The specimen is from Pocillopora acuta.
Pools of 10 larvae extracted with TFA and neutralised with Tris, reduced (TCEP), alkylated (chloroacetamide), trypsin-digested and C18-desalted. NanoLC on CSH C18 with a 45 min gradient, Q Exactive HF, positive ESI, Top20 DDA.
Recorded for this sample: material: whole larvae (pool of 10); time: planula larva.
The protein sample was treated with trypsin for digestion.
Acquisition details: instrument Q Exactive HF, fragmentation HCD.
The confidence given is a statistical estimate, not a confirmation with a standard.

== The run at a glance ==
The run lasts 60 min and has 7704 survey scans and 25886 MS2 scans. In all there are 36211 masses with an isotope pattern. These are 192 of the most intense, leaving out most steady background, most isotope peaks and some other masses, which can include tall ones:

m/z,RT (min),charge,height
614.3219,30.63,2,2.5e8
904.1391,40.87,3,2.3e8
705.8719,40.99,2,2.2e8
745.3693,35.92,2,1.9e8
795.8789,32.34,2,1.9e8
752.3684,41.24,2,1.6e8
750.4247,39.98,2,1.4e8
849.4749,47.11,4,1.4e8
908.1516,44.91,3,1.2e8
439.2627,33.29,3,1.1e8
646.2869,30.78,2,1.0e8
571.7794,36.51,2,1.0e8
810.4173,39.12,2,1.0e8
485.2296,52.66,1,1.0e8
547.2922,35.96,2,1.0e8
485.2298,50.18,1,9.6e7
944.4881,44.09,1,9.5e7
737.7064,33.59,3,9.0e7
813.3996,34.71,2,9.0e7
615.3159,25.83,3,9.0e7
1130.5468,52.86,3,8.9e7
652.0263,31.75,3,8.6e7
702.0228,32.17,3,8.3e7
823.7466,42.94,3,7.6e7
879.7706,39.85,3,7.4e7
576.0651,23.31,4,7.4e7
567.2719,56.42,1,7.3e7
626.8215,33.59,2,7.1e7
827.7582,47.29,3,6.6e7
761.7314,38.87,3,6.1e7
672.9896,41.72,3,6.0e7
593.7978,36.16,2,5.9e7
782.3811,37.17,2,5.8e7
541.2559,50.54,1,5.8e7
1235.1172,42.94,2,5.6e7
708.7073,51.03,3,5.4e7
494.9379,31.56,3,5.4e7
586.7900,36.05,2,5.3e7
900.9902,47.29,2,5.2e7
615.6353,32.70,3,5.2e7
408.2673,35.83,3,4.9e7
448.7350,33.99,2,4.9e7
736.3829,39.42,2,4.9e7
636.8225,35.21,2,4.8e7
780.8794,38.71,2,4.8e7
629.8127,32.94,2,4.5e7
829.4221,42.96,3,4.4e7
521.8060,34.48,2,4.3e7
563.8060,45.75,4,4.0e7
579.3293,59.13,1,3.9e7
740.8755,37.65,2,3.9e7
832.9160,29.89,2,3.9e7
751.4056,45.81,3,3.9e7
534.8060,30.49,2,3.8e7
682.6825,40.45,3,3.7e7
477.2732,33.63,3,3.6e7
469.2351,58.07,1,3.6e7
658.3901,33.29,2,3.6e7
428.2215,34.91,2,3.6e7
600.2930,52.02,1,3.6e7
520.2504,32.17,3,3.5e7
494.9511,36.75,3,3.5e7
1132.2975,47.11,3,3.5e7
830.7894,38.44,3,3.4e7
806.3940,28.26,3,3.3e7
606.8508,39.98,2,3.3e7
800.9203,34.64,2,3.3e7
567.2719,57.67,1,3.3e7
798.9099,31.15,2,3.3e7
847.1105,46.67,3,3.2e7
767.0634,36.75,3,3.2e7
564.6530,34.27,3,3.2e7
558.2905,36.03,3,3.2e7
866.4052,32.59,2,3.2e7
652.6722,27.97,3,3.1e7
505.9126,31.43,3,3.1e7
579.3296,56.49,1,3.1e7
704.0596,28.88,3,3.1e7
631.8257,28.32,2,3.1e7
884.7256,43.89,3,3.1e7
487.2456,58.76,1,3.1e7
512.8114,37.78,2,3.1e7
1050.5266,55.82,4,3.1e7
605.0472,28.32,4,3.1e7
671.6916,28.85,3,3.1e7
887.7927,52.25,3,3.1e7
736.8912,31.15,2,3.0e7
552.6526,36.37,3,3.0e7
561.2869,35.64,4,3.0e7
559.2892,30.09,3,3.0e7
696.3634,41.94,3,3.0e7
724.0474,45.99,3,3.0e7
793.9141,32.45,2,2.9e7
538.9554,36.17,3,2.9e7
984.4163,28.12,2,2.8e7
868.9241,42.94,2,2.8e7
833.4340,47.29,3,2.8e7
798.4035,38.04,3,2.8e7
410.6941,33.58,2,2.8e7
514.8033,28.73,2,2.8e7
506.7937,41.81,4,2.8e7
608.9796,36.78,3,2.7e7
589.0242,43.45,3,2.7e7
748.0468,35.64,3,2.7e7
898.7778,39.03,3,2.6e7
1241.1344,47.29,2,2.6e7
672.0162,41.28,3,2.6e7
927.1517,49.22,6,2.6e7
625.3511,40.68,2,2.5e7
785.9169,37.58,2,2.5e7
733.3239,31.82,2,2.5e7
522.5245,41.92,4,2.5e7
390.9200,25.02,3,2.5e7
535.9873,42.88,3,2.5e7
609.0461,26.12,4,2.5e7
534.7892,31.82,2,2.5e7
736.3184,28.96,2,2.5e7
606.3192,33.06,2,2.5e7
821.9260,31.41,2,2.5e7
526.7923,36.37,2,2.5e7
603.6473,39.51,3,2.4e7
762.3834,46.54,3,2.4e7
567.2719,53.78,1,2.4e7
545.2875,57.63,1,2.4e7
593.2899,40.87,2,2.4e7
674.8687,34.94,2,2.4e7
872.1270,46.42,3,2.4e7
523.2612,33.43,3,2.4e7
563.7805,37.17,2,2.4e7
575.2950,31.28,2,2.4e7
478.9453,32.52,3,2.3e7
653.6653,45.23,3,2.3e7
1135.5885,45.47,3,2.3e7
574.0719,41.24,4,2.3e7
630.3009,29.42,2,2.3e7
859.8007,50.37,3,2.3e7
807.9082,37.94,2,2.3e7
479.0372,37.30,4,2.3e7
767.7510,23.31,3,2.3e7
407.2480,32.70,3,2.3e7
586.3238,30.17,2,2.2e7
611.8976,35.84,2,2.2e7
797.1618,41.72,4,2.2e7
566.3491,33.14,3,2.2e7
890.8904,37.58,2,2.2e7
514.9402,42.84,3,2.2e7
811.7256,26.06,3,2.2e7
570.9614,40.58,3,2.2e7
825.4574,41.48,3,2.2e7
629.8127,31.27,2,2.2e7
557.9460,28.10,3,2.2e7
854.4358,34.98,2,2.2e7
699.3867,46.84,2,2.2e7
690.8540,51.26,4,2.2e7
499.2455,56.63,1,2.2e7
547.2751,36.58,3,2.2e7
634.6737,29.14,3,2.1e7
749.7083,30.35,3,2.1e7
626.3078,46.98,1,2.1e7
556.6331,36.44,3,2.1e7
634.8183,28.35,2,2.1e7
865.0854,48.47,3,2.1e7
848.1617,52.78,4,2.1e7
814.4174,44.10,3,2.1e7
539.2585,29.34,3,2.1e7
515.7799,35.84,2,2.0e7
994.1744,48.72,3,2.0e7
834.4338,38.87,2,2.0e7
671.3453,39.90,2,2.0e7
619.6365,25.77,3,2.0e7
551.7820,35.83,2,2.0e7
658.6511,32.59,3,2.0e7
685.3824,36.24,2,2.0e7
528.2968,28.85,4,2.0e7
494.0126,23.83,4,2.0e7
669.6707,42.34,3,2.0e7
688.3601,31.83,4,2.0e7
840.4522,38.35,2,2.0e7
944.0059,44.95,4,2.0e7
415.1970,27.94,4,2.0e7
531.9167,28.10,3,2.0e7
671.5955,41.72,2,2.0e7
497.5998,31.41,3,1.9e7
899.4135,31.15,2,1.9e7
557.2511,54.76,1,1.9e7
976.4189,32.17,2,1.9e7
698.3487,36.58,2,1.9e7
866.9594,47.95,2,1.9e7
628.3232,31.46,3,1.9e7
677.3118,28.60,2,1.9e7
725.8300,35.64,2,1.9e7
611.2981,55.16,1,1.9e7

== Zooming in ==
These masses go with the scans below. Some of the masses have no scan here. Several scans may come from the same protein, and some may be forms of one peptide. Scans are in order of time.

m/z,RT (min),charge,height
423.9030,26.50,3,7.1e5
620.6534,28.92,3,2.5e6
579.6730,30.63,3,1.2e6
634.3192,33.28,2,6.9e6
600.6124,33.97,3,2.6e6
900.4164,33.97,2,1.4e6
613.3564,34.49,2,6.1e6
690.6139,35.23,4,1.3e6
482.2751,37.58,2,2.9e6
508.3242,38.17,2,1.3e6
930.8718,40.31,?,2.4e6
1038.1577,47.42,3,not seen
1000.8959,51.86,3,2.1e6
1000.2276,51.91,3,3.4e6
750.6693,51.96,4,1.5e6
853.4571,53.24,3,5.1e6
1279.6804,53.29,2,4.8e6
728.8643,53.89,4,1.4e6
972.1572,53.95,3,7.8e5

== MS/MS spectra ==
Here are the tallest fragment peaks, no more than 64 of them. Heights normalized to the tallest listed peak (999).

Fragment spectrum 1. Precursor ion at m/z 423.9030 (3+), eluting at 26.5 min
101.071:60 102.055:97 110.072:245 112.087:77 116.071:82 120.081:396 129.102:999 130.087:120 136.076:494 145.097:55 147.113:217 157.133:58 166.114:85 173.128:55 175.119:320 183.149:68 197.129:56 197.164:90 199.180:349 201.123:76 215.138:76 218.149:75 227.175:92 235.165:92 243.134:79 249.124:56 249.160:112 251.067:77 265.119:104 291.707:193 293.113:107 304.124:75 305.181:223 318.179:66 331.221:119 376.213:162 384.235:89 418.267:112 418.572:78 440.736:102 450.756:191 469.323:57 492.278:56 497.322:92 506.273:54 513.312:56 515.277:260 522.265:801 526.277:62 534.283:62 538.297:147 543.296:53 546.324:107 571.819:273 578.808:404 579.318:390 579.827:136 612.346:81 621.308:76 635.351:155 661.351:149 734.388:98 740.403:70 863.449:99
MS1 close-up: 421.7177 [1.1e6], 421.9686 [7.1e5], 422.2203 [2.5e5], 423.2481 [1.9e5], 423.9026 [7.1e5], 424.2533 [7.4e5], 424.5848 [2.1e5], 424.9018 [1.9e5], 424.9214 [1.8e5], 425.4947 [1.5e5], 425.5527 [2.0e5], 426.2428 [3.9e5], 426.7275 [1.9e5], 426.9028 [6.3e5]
Call: ILYELSGYRR
Est. probability: 0.99
Interpreted peaks: 102.055 is Imm-E, 112.087 is Imm-R-NH3, 136.076 is Imm-Y, 166.114 is y_2²⁺, 175.119 is y_1, 199.180 is a_2, 227.175 is b_2, 331.221 is y_2, 376.213 is y_6²⁺, 440.736 is y_7²⁺, 522.265 is y_8²⁺, 534.283 is y_4-NH3, 578.808 is y_9²⁺, 621.308 is y_5-NH3, 635.351 is prec²⁺, 734.388 is y_6-NH3

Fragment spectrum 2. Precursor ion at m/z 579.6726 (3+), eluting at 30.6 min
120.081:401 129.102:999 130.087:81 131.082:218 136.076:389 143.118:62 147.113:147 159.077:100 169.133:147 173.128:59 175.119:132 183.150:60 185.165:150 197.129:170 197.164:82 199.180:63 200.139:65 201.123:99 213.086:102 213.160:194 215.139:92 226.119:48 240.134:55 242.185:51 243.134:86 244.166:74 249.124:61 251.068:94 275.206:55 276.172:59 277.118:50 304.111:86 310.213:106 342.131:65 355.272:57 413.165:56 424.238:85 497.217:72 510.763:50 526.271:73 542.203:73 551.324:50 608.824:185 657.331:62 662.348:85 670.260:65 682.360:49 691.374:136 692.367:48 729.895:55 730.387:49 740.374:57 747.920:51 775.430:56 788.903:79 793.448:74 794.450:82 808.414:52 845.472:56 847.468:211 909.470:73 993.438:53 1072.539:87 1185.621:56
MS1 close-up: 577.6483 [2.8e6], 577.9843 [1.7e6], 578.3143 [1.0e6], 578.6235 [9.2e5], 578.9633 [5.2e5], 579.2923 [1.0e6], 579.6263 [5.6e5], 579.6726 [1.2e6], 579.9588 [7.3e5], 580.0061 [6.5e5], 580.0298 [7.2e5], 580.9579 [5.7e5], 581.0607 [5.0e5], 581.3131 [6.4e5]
Call: KLLPVLYTDGLKM(ox)TK via the M+1 peak
Est. probability: 0.99
Interpreted peaks: 129.102 is y_1-H2O, 130.087 is y_1-NH3, 136.076 is Imm-Y, 147.113 is y_1, 169.133 is b_3-H2O²⁺, 242.185 is b_2, 355.272 is b_3, 682.360 is y_12-H2O²⁺, 691.374 is y_12²⁺, 747.920 is y_13²⁺, 808.414 is y_7, 845.472 is y_8-CH4SO, 909.470 is y_8, 1072.539 is y_9, 1185.621 is y_10

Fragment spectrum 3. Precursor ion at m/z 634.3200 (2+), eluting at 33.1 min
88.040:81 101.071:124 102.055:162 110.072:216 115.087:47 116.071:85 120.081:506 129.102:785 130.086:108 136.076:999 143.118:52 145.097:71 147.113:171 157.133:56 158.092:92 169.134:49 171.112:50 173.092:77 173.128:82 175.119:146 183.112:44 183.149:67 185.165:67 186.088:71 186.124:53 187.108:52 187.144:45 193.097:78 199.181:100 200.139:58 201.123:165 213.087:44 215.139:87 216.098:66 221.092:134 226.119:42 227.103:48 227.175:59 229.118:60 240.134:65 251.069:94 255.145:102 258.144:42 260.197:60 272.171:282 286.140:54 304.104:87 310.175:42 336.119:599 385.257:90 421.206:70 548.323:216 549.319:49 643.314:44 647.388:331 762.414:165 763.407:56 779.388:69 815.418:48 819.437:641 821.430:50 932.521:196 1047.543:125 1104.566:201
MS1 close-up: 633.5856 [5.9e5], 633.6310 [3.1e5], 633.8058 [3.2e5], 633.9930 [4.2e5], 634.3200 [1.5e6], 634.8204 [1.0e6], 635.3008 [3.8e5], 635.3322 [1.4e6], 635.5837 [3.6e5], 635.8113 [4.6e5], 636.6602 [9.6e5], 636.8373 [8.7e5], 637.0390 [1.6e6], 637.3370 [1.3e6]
Call: YGDLGDVYIPR
Est. probability: 0.99
Interpreted peaks: 88.040 is Imm-D, 136.076 is Imm-Y, 143.118 is internal-LG-CO, 158.092 is y_1-NH3, 171.112 is internal-LG, 175.119 is y_1, 193.097 is a_2, 201.123 is internal-DL-CO, 221.092 is b_2, 229.118 is internal-DL, 255.145 is y_2-NH3, 272.171 is y_2, 286.140 is internal-GDL, 336.119 is b_3, 385.257 is y_3, 548.323 is y_4, 647.388 is y_5, 762.414 is y_6, 819.437 is y_7, 932.521 is y_8, 1047.543 is y_9, 1104.566 is y_10

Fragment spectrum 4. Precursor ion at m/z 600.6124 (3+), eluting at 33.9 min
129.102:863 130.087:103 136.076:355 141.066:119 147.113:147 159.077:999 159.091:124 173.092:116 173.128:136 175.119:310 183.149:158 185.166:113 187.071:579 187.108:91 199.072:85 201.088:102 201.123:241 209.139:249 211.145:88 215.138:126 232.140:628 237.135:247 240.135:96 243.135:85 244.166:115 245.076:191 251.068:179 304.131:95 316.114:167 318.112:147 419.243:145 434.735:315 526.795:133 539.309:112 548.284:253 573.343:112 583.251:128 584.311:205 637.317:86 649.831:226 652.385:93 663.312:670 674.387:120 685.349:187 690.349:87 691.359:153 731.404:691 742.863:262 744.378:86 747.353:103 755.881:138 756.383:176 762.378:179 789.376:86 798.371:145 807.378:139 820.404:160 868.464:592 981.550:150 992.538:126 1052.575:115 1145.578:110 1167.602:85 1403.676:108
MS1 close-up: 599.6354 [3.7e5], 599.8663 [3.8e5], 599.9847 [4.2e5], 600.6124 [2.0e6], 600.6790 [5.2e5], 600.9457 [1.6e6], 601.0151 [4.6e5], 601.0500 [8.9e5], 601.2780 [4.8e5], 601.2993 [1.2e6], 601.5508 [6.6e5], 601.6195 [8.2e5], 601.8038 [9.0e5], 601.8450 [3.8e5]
Call: DAEDAMDALHGTIIDGR
Est. probability: 0.99
Interpreted peaks: 159.077 is a_2, 173.092 is internal-AE-CO, 175.119 is y_1, 187.071 is b_2, 201.088 is internal-AE, 215.138 is internal-TI, 232.140 is y_2, 245.076 is internal-ED, 316.114 is b_3, 318.112 is internal-DAM, 434.735 is y_8²⁺, 526.795 is y_10²⁺, 584.311 is y_11²⁺, 649.831 is y_12²⁺, 674.387 is y_6, 685.349 is y_13²⁺, 731.404 is y_7, 742.863 is y_14²⁺, 798.371 is y_15-H2O²⁺, 807.378 is y_15²⁺, 868.464 is y_8, 981.550 is y_9, 1052.575 is y_10, 1167.602 is y_11

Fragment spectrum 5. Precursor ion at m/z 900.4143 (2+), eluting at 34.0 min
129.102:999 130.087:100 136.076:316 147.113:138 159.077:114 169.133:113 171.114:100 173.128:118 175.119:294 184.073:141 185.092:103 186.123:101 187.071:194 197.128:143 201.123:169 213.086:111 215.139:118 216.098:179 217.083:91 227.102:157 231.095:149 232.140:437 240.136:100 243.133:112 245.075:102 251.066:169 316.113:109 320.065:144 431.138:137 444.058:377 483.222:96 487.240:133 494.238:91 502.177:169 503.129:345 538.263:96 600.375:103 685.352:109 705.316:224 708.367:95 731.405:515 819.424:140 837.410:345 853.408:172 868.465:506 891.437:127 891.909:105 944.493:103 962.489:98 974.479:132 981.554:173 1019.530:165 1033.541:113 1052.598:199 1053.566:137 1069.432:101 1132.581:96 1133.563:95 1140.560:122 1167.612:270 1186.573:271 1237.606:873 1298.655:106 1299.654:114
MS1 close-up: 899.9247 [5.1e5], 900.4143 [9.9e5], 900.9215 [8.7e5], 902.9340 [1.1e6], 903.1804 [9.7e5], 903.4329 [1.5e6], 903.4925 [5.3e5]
Same neutral mass as scan 4, in a different charge state and at about the same time. The peaks in common include that scan's y_1, y_2, y_7, y_8, y_9, y_10, y_11 and y_13²⁺.
Call: DAEDAMDALHGTIIDGR
Est. probability: 0.99
Interpreted peaks: 159.077 is a_2, 175.119 is y_1, 187.071 is b_2, 232.140 is y_2, 316.113 is b_3, 431.138 is b_4, 502.177 is b_5, 685.352 is y_13²⁺, 731.405 is y_7, 868.465 is y_8, 891.909 is prec-NH3²⁺, 981.554 is y_9, 1052.598 is y_10, 1069.432 is b_10, 1167.612 is y_11, 1298.655 is y_12, 1299.654 is y_12+i

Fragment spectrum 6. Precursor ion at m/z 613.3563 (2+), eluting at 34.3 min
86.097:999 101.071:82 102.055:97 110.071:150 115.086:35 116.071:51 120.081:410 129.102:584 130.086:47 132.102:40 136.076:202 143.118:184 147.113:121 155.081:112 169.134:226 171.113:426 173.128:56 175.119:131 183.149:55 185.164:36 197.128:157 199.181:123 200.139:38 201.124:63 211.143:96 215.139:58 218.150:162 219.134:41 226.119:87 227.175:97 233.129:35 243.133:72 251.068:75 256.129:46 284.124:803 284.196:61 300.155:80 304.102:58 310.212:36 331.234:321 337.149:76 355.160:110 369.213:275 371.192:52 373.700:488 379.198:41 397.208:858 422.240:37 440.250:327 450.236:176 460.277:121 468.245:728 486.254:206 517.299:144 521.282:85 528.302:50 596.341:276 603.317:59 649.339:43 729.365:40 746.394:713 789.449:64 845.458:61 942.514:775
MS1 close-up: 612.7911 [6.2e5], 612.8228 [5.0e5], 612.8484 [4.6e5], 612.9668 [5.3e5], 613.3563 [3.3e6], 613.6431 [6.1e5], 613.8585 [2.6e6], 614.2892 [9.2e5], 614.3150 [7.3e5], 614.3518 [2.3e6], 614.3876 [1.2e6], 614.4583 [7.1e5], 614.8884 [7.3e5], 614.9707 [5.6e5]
Call: AVLPVPQAGAFR
Est. probability: 0.99
Interpreted peaks: 86.097 is Imm-L/I, 101.071 is Imm-Q, 120.081 is Imm-F, 143.118 is a_2, 171.113 is b_2, 175.119 is y_1, 284.196 is b_3, 310.212 is internal-VLP, 373.700 is y_7²⁺, 422.240 is internal-PVPQ, 521.282 is y_5, 528.302 is y_10²⁺, 649.339 is y_6, 729.365 is y_7-NH3, 746.394 is y_7, 845.458 is y_8, 942.514 is y_9

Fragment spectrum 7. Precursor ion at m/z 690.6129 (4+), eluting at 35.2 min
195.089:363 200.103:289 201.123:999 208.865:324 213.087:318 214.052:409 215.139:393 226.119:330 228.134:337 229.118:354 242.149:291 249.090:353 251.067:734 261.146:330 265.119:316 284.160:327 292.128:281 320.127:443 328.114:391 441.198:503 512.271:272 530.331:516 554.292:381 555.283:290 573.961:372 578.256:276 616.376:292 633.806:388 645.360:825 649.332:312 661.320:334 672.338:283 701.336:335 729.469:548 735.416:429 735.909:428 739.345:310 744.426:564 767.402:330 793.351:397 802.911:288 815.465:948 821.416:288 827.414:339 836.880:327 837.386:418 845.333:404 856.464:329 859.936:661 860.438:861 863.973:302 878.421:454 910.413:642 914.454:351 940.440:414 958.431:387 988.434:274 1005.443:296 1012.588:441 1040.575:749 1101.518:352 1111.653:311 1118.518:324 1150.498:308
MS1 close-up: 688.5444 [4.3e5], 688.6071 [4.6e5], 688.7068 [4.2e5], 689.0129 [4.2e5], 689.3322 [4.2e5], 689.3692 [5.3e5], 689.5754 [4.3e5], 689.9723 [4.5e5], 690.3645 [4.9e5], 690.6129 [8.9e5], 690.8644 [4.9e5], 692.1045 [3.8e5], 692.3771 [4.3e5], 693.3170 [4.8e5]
Call: YEKRPFTEVFVHANPQAVDLLER via the M+1 peak
Est. probability: 0.85
Interpreted peaks: 265.119 is a_2, 512.271 is y_9-NH3²⁺, 530.331 is y_4, 645.360 is y_5, 649.332 is b_10²⁺, 672.338 is b_17³⁺, 744.426 is y_6, 767.402 is b_12²⁺, 802.911 is b_13²⁺, 815.465 is y_7, 859.936 is b_14²⁺, 860.438 is b_14²⁺+i, 1040.575 is y_9

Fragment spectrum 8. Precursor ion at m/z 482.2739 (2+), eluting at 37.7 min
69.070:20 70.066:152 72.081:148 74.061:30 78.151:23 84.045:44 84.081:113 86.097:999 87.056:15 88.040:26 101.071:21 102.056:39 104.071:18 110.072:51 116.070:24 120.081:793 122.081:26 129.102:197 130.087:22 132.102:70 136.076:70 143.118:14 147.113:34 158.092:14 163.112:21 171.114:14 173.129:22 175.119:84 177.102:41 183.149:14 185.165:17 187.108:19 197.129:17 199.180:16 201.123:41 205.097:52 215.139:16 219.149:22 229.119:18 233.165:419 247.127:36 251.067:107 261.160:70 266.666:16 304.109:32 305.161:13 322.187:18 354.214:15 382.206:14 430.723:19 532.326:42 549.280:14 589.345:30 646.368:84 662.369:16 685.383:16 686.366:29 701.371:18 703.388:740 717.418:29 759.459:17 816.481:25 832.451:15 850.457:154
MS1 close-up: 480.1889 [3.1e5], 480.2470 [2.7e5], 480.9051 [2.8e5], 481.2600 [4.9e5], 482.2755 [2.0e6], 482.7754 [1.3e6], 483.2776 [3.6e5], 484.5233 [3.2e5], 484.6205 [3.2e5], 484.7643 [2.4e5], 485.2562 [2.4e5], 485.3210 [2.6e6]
Call: LFGGGPLFR
Est. probability: 0.99
Interpreted peaks: 70.066 is Imm-P, 86.097 is Imm-L/I, 120.081 is Imm-F, 158.092 is y_1-NH3, 175.119 is y_1, 177.102 is internal-FG-CO, 205.097 is internal-FG, 233.165 is a_2, 261.160 is b_2, 266.666 is y_4²⁺, 305.161 is y_2-NH3, 322.187 is y_2, 532.326 is y_4, 589.345 is y_5, 646.368 is y_6, 686.366 is y_7-NH3, 703.388 is y_7, 850.457 is y_8

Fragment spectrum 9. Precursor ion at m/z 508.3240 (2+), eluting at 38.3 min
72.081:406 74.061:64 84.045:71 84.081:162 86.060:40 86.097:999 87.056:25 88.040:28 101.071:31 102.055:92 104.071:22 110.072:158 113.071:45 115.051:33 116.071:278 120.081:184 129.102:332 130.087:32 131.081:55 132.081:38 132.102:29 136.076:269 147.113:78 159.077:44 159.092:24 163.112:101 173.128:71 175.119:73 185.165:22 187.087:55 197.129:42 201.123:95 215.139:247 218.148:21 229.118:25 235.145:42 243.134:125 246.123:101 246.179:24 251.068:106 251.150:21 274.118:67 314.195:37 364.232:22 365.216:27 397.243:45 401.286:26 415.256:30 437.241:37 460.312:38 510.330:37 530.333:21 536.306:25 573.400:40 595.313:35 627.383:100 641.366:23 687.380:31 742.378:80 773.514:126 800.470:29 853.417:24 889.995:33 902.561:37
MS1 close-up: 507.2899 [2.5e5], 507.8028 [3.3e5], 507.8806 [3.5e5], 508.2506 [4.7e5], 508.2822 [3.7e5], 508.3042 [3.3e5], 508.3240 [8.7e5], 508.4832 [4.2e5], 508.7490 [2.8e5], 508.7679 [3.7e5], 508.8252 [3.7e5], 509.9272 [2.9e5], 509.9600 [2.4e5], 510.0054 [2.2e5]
Call: LESIITLVK
Est. probability: 0.99
Interpreted peaks: 72.081 is Imm-V, 74.061 is Imm-T, 84.045 is Imm-E-H2O, 84.081 is Imm-K-NH3, 86.097 is Imm-L/I, 102.055 is Imm-E, 129.102 is y_1-H2O, 130.087 is y_1-NH3, 147.113 is y_1, 215.139 is a_2, 243.134 is b_2, 246.179 is y_2, 415.256 is internal-SIIT, 460.312 is y_4, 573.400 is y_5, 773.514 is y_7, 902.561 is y_8

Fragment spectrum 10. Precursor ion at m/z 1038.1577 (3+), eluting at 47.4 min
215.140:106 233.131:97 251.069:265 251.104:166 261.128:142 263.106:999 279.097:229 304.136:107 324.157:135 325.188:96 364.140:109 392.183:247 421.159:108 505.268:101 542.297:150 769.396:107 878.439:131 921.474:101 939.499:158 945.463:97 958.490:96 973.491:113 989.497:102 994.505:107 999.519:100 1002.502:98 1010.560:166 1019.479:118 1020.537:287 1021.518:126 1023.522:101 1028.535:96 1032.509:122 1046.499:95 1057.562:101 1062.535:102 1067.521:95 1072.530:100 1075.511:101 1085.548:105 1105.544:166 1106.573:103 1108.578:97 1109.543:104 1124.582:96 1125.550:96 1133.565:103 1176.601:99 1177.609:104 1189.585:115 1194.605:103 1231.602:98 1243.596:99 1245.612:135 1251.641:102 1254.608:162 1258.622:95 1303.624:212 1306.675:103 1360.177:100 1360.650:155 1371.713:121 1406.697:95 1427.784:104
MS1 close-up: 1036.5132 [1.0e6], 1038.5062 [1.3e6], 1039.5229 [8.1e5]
Call: no reliable match

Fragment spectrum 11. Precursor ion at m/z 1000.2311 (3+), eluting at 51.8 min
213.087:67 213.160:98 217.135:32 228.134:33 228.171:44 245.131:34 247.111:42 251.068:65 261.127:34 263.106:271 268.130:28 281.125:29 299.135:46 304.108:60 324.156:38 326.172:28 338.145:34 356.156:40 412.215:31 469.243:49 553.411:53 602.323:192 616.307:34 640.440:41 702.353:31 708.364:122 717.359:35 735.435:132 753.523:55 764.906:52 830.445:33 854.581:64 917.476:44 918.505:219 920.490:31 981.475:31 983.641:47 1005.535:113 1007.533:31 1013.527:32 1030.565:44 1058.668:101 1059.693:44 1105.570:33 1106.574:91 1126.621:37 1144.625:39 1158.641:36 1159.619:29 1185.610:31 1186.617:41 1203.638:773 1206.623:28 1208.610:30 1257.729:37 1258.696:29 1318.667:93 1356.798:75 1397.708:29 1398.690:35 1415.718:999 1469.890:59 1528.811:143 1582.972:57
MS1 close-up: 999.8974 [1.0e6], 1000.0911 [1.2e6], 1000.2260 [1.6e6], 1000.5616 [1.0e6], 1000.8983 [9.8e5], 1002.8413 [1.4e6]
Call: VIVKLSLTFGPSNILPDPTSPLQEYLR via the M+1 peak
Est. probability: 0.99
Interpreted peaks: 213.087 is internal-PD, 213.160 is b_2, 228.134 is internal-NI, 228.171 is internal-VK, 281.125 is internal-PSN-H2O, 299.135 is internal-PSN, 326.172 is internal-LPD, 356.156 is internal-GPSN, 553.411 is b_5, 602.323 is y_10²⁺, 640.440 is b_6, 708.364 is y_5, 735.435 is b_14²⁺, 753.523 is b_7, 764.906 is y_13²⁺, 854.581 is b_8, 918.505 is y_7, 983.641 is b_9-H2O, 1005.535 is y_8, 1058.668 is b_10, 1106.574 is y_9, 1185.610 is y_10-H2O, 1186.617 is y_10-NH3, 1203.638 is y_10, 1318.667 is y_11, 1356.798 is b_13, 1397.708 is y_12-H2O, 1398.690 is y_12-NH3, 1415.718 is y_12, 1469.890 is b_14, 1528.811 is y_13, 1582.972 is b_15

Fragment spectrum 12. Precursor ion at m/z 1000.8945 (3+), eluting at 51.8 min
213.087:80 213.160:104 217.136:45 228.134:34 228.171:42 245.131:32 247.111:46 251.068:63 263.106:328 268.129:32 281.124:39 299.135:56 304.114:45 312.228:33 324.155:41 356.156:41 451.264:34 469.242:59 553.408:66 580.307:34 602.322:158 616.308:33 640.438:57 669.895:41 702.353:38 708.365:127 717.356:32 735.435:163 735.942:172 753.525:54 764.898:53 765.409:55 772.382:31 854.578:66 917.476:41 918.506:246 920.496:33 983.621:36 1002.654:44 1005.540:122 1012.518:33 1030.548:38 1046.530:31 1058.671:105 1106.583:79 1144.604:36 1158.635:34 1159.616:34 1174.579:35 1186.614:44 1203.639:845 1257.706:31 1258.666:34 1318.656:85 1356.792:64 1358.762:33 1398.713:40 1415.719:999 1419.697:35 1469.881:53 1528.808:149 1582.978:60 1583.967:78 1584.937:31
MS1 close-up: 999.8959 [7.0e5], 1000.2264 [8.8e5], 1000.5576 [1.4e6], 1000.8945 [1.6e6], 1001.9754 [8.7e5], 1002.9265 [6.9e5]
Call: VIVKLSLTFGPSNILPDPTSPLQEYLR via the M+3 peak
Est. probability: 0.99
Interpreted peaks: 213.087 is internal-PD, 213.160 is b_2, 228.134 is internal-NI, 228.171 is internal-VK, 281.124 is internal-PSN-H2O, 299.135 is internal-PSN, 312.228 is b_3, 356.156 is internal-GPSN, 451.264 is y_3, 553.408 is b_5, 580.307 is y_4, 602.322 is y_10²⁺, 640.438 is b_6, 669.895 is b_13-H2O²⁺, 708.365 is y_5, 735.435 is b_14²⁺, 735.942 is b_14²⁺+i, 753.525 is b_7, 764.898 is y_13²⁺, 854.578 is b_8, 918.506 is y_7, 983.621 is b_9-H2O, 1005.540 is y_8, 1058.671 is b_10, 1106.583 is y_9, 1186.614 is y_10-NH3, 1203.639 is y_10, 1318.656 is y_11, 1356.792 is b_13, 1398.713 is y_12-NH3, 1415.719 is y_12, 1469.881 is b_14, 1528.808 is y_13, 1582.978 is b_15

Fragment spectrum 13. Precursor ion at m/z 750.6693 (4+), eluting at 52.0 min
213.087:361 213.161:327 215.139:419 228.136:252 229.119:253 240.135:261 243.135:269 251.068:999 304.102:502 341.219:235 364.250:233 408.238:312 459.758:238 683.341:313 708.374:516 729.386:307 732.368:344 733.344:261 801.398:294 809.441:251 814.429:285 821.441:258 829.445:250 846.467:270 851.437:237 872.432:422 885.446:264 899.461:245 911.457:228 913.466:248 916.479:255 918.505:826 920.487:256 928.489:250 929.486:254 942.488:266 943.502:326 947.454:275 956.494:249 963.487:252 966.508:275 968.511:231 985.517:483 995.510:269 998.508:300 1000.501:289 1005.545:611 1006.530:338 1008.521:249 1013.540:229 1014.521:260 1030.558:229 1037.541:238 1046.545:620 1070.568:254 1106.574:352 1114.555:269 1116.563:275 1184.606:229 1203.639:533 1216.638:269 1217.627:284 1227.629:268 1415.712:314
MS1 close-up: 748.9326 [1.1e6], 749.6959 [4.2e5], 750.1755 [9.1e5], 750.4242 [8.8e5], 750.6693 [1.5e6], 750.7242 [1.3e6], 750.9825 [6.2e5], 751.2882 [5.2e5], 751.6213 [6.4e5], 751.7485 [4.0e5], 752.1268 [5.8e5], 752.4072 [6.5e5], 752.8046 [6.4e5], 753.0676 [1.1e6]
Call: VIVKLSLTFGPSN(deam)ILPDPTSPLQEYLR via the M+1 peak
Est. probability: 0.65
Other possibilities: VIVKLSLTFGPSNILPDPTSPLQEYLR via the M+2 peak (prob. 0.20)
Interpreted peaks (first sequence): 213.161 is b_2, 459.758 is y_7²⁺, 708.374 is y_5, 821.441 is y_6, 913.466 is y_16-H2O²⁺, 918.505 is y_7, 929.486 is y_25³⁺, 1005.545 is y_8, 1106.574 is y_9, 1114.555 is y_20-H2O²⁺, 1203.639 is y_10, 1415.712 is y_12

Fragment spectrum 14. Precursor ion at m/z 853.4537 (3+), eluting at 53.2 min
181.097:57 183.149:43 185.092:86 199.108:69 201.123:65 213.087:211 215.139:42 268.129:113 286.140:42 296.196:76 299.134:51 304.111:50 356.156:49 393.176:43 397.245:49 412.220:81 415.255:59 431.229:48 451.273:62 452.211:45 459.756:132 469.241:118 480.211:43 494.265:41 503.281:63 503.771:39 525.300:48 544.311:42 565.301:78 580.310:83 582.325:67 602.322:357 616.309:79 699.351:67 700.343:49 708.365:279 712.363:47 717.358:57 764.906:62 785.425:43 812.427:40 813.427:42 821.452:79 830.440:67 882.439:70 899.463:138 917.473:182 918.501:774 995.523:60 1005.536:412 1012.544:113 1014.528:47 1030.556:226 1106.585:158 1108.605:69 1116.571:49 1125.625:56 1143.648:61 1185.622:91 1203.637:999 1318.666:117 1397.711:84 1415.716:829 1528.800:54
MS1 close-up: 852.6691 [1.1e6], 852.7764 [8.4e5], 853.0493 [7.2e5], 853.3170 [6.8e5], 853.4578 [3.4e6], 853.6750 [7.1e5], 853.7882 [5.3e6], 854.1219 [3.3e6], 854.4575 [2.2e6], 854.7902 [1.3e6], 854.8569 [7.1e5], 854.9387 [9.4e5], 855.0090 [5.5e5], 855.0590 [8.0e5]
Call: LSLTFGPSNILPDPTSPLQEYLR
Est. probability: 0.99
Interpreted peaks: 181.097 is internal-PT-H2O, 185.092 is internal-PS, 199.108 is internal-PT, 201.123 is b_2, 213.087 is internal-PD, 215.139 is internal-LT, 268.129 is internal-PTS-H2O, 286.140 is internal-PTS, 296.196 is b_3-H2O, 299.134 is internal-PSN, 356.156 is internal-GPSN, 397.245 is b_4-H2O, 412.220 is internal-PSNI, 415.255 is b_4, 459.756 is y_7²⁺, 494.265 is y_8-H2O²⁺, 525.300 is internal-PSNIL, 544.311 is b_5-H2O, 580.310 is y_4, 602.322 is y_10²⁺, 699.351 is y_12-H2O²⁺, 708.365 is y_5, 764.906 is y_13²⁺, 785.425 is b_8-H2O, 821.452 is y_6, 899.463 is b_9-H2O, 917.473 is b_9, 918.501 is y_7, 1005.536 is y_8, 1012.544 is b_10-H2O, 1030.556 is b_10, 1106.585 is y_9, 1125.625 is b_11-H2O, 1143.648 is b_11, 1185.622 is y_10-H2O, 1203.637 is y_10, 1318.666 is y_11, 1397.711 is y_12-H2O, 1415.716 is y_12, 1528.800 is y_13

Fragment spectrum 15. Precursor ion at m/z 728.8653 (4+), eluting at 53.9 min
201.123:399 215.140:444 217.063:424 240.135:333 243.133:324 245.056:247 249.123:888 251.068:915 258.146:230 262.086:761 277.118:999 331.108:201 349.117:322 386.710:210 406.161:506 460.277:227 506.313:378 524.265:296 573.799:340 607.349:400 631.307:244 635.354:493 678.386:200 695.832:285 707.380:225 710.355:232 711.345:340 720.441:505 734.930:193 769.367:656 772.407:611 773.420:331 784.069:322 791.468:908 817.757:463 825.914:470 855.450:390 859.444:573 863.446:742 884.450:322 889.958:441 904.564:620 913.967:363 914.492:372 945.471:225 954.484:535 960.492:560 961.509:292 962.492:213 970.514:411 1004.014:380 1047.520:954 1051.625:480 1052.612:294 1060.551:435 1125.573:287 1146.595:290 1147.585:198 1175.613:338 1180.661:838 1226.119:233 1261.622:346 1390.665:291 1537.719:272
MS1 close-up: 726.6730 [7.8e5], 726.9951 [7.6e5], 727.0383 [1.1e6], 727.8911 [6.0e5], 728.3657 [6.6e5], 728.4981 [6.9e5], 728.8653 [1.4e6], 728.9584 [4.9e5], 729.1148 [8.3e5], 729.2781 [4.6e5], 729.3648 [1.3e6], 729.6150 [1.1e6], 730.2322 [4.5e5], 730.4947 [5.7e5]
Call: M(ox)NSLTTELVEKLFEDVSTSHEAFLR
Est. probability: 0.99
Interpreted peaks: 201.123 is internal-SL, 215.140 is internal-LT, 243.133 is internal-EL, 245.056 is b_2-NH3, 249.123 is internal-FE-CO, 258.146 is y_6³⁺, 262.086 is b_2, 277.118 is internal-FE, 331.108 is b_3-H2O, 349.117 is b_3, 386.710 is y_6²⁺, 506.313 is y_4, 524.265 is y_9²⁺, 573.799 is y_10²⁺, 631.307 is y_11²⁺, 635.354 is y_5, 695.832 is y_12²⁺, 707.380 is y_18³⁺, 769.367 is y_13²⁺, 772.407 is y_6, 784.069 is y_20³⁺, 817.757 is y_21³⁺, 825.914 is y_14²⁺, 855.450 is y_22³⁺, 859.444 is y_7, 884.450 is y_23³⁺, 889.958 is y_15²⁺, 945.471 is y_16-H2O²⁺, 954.484 is y_16²⁺, 960.492 is y_8, 1004.014 is y_17²⁺, 1047.520 is y_9, 1060.551 is y_18²⁺, 1146.595 is y_10, 1175.613 is y_20²⁺, 1226.119 is y_21²⁺, 1261.622 is y_11, 1390.665 is y_12, 1537.719 is y_13

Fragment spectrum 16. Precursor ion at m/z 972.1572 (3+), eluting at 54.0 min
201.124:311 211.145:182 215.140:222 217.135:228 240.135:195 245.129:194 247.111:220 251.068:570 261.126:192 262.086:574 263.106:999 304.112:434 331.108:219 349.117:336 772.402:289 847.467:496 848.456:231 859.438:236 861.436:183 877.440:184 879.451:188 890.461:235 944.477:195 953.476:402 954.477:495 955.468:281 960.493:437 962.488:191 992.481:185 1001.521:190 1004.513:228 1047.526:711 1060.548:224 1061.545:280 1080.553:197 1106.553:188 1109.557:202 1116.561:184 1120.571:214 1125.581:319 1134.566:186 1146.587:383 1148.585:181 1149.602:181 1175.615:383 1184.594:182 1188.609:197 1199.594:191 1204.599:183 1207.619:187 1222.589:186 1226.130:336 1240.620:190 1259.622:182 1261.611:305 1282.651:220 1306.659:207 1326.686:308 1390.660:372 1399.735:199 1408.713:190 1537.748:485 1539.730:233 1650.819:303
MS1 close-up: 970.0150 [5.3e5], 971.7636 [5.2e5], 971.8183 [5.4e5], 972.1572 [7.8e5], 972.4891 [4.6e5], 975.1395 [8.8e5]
Call: M(ox)NSLTTELVEKLFEDVSTSHEAFLR via the M+2 peak
Est. probability: 0.99
Interpreted peaks: 262.086 is b_2, 331.108 is b_3-H2O, 349.117 is b_3, 772.402 is y_6, 859.438 is y_7, 954.477 is y_16²⁺, 960.493 is y_8, 1047.526 is y_9, 1060.548 is y_18²⁺, 1116.561 is y_19-NH3²⁺, 1146.587 is y_10, 1175.615 is y_20²⁺, 1226.130 is y_21²⁺, 1261.611 is y_11, 1282.651 is y_22²⁺, 1390.660 is y_12, 1537.748 is y_13, 1650.819 is y_14

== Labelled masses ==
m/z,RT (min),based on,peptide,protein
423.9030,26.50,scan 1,ILYELSGYRR,C-type lectin domain-containing protein (A0A3M6UY08)
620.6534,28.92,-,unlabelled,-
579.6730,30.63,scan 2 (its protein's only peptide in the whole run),KLLPVLYTDGLKM(ox)TK via the M+1 peak,Ras-related C3 botulinum toxin substrate 1 (A0A3M6TYE7) (rests on one peptide)
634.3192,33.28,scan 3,YGDLGDVYIPR,RRM domain-containing protein (A0AAU9VVU1)
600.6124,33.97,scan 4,DAEDAMDALHGTIIDGR,RRM domain-containing protein (A0AAU9VVU1)
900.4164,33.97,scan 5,DAEDAMDALHGTIIDGR,RRM domain-containing protein (A0AAU9VVU1)
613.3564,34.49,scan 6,AVLPVPQAGAFR,C-type lectin domain-containing protein (A0A3M6UY08)
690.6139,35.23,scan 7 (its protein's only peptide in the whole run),YEKRPFTEVFVHANPQAVDLLER via the M+1 peak,mitogen-activated protein kinase (A0AAU9WE68) (rests on one peptide)
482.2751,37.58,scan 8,LFGGGPLFR,C-type lectin domain-containing protein (A0A3M6UY08)
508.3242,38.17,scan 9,LESIITLVK,Probable glutamine--tRNA ligase (A0AAU9X4Y1)
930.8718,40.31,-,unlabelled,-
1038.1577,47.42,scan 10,unlabelled,-
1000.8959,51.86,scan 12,VIVKLSLTFGPSNILPDPTSPLQEYLR via the M+3 peak,C-type lectin domain-containing protein (A0A3M6UY08)
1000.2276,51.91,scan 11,VIVKLSLTFGPSNILPDPTSPLQEYLR via the M+1 peak,C-type lectin domain-containing protein (A0A3M6UY08)
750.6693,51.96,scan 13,VIVKLSLTFGPSN(deam)ILPDPTSPLQEYLR via the M+1 peak (uncertain),C-type lectin domain-containing protein (A0A3M6UY08)
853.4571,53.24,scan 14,LSLTFGPSNILPDPTSPLQEYLR,C-type lectin domain-containing protein (A0A3M6UY08)
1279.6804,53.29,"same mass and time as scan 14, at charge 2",LSLTFGPSNILPDPTSPLQEYLR,C-type lectin domain-containing protein (A0A3M6UY08)
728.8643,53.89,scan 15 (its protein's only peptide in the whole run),M(ox)NSLTTELVEKLFEDVSTSHEAFLR,long-chain-fatty-acid--CoA ligase (A0A3M6TGT9) (rests on one peptide)
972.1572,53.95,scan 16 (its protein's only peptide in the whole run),M(ox)NSLTTELVEKLFEDVSTSHEAFLR via the M+2 peak,long-chain-fatty-acid--CoA ligase (A0A3M6TGT9) (rests on one peptide)

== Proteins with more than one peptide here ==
- Scans 1, 6, 8, 11, 12, 13 and 14: 5 peptides of C-type lectin domain-containing protein (pdam_00006418, A0A3M6UY08, Pocillopora damicornis). These scans cover residues 1339-1357, 1743-1769 and 1955-1966 of its 2218 residues.
- Scans 3, 4 and 5: 2 peptides of RRM domain-containing protein (PMEA_00026167, A0AAU9VVU1, Pocillopora meandrina). These scans cover residues 39-49 and 69-85 of its 260 residues.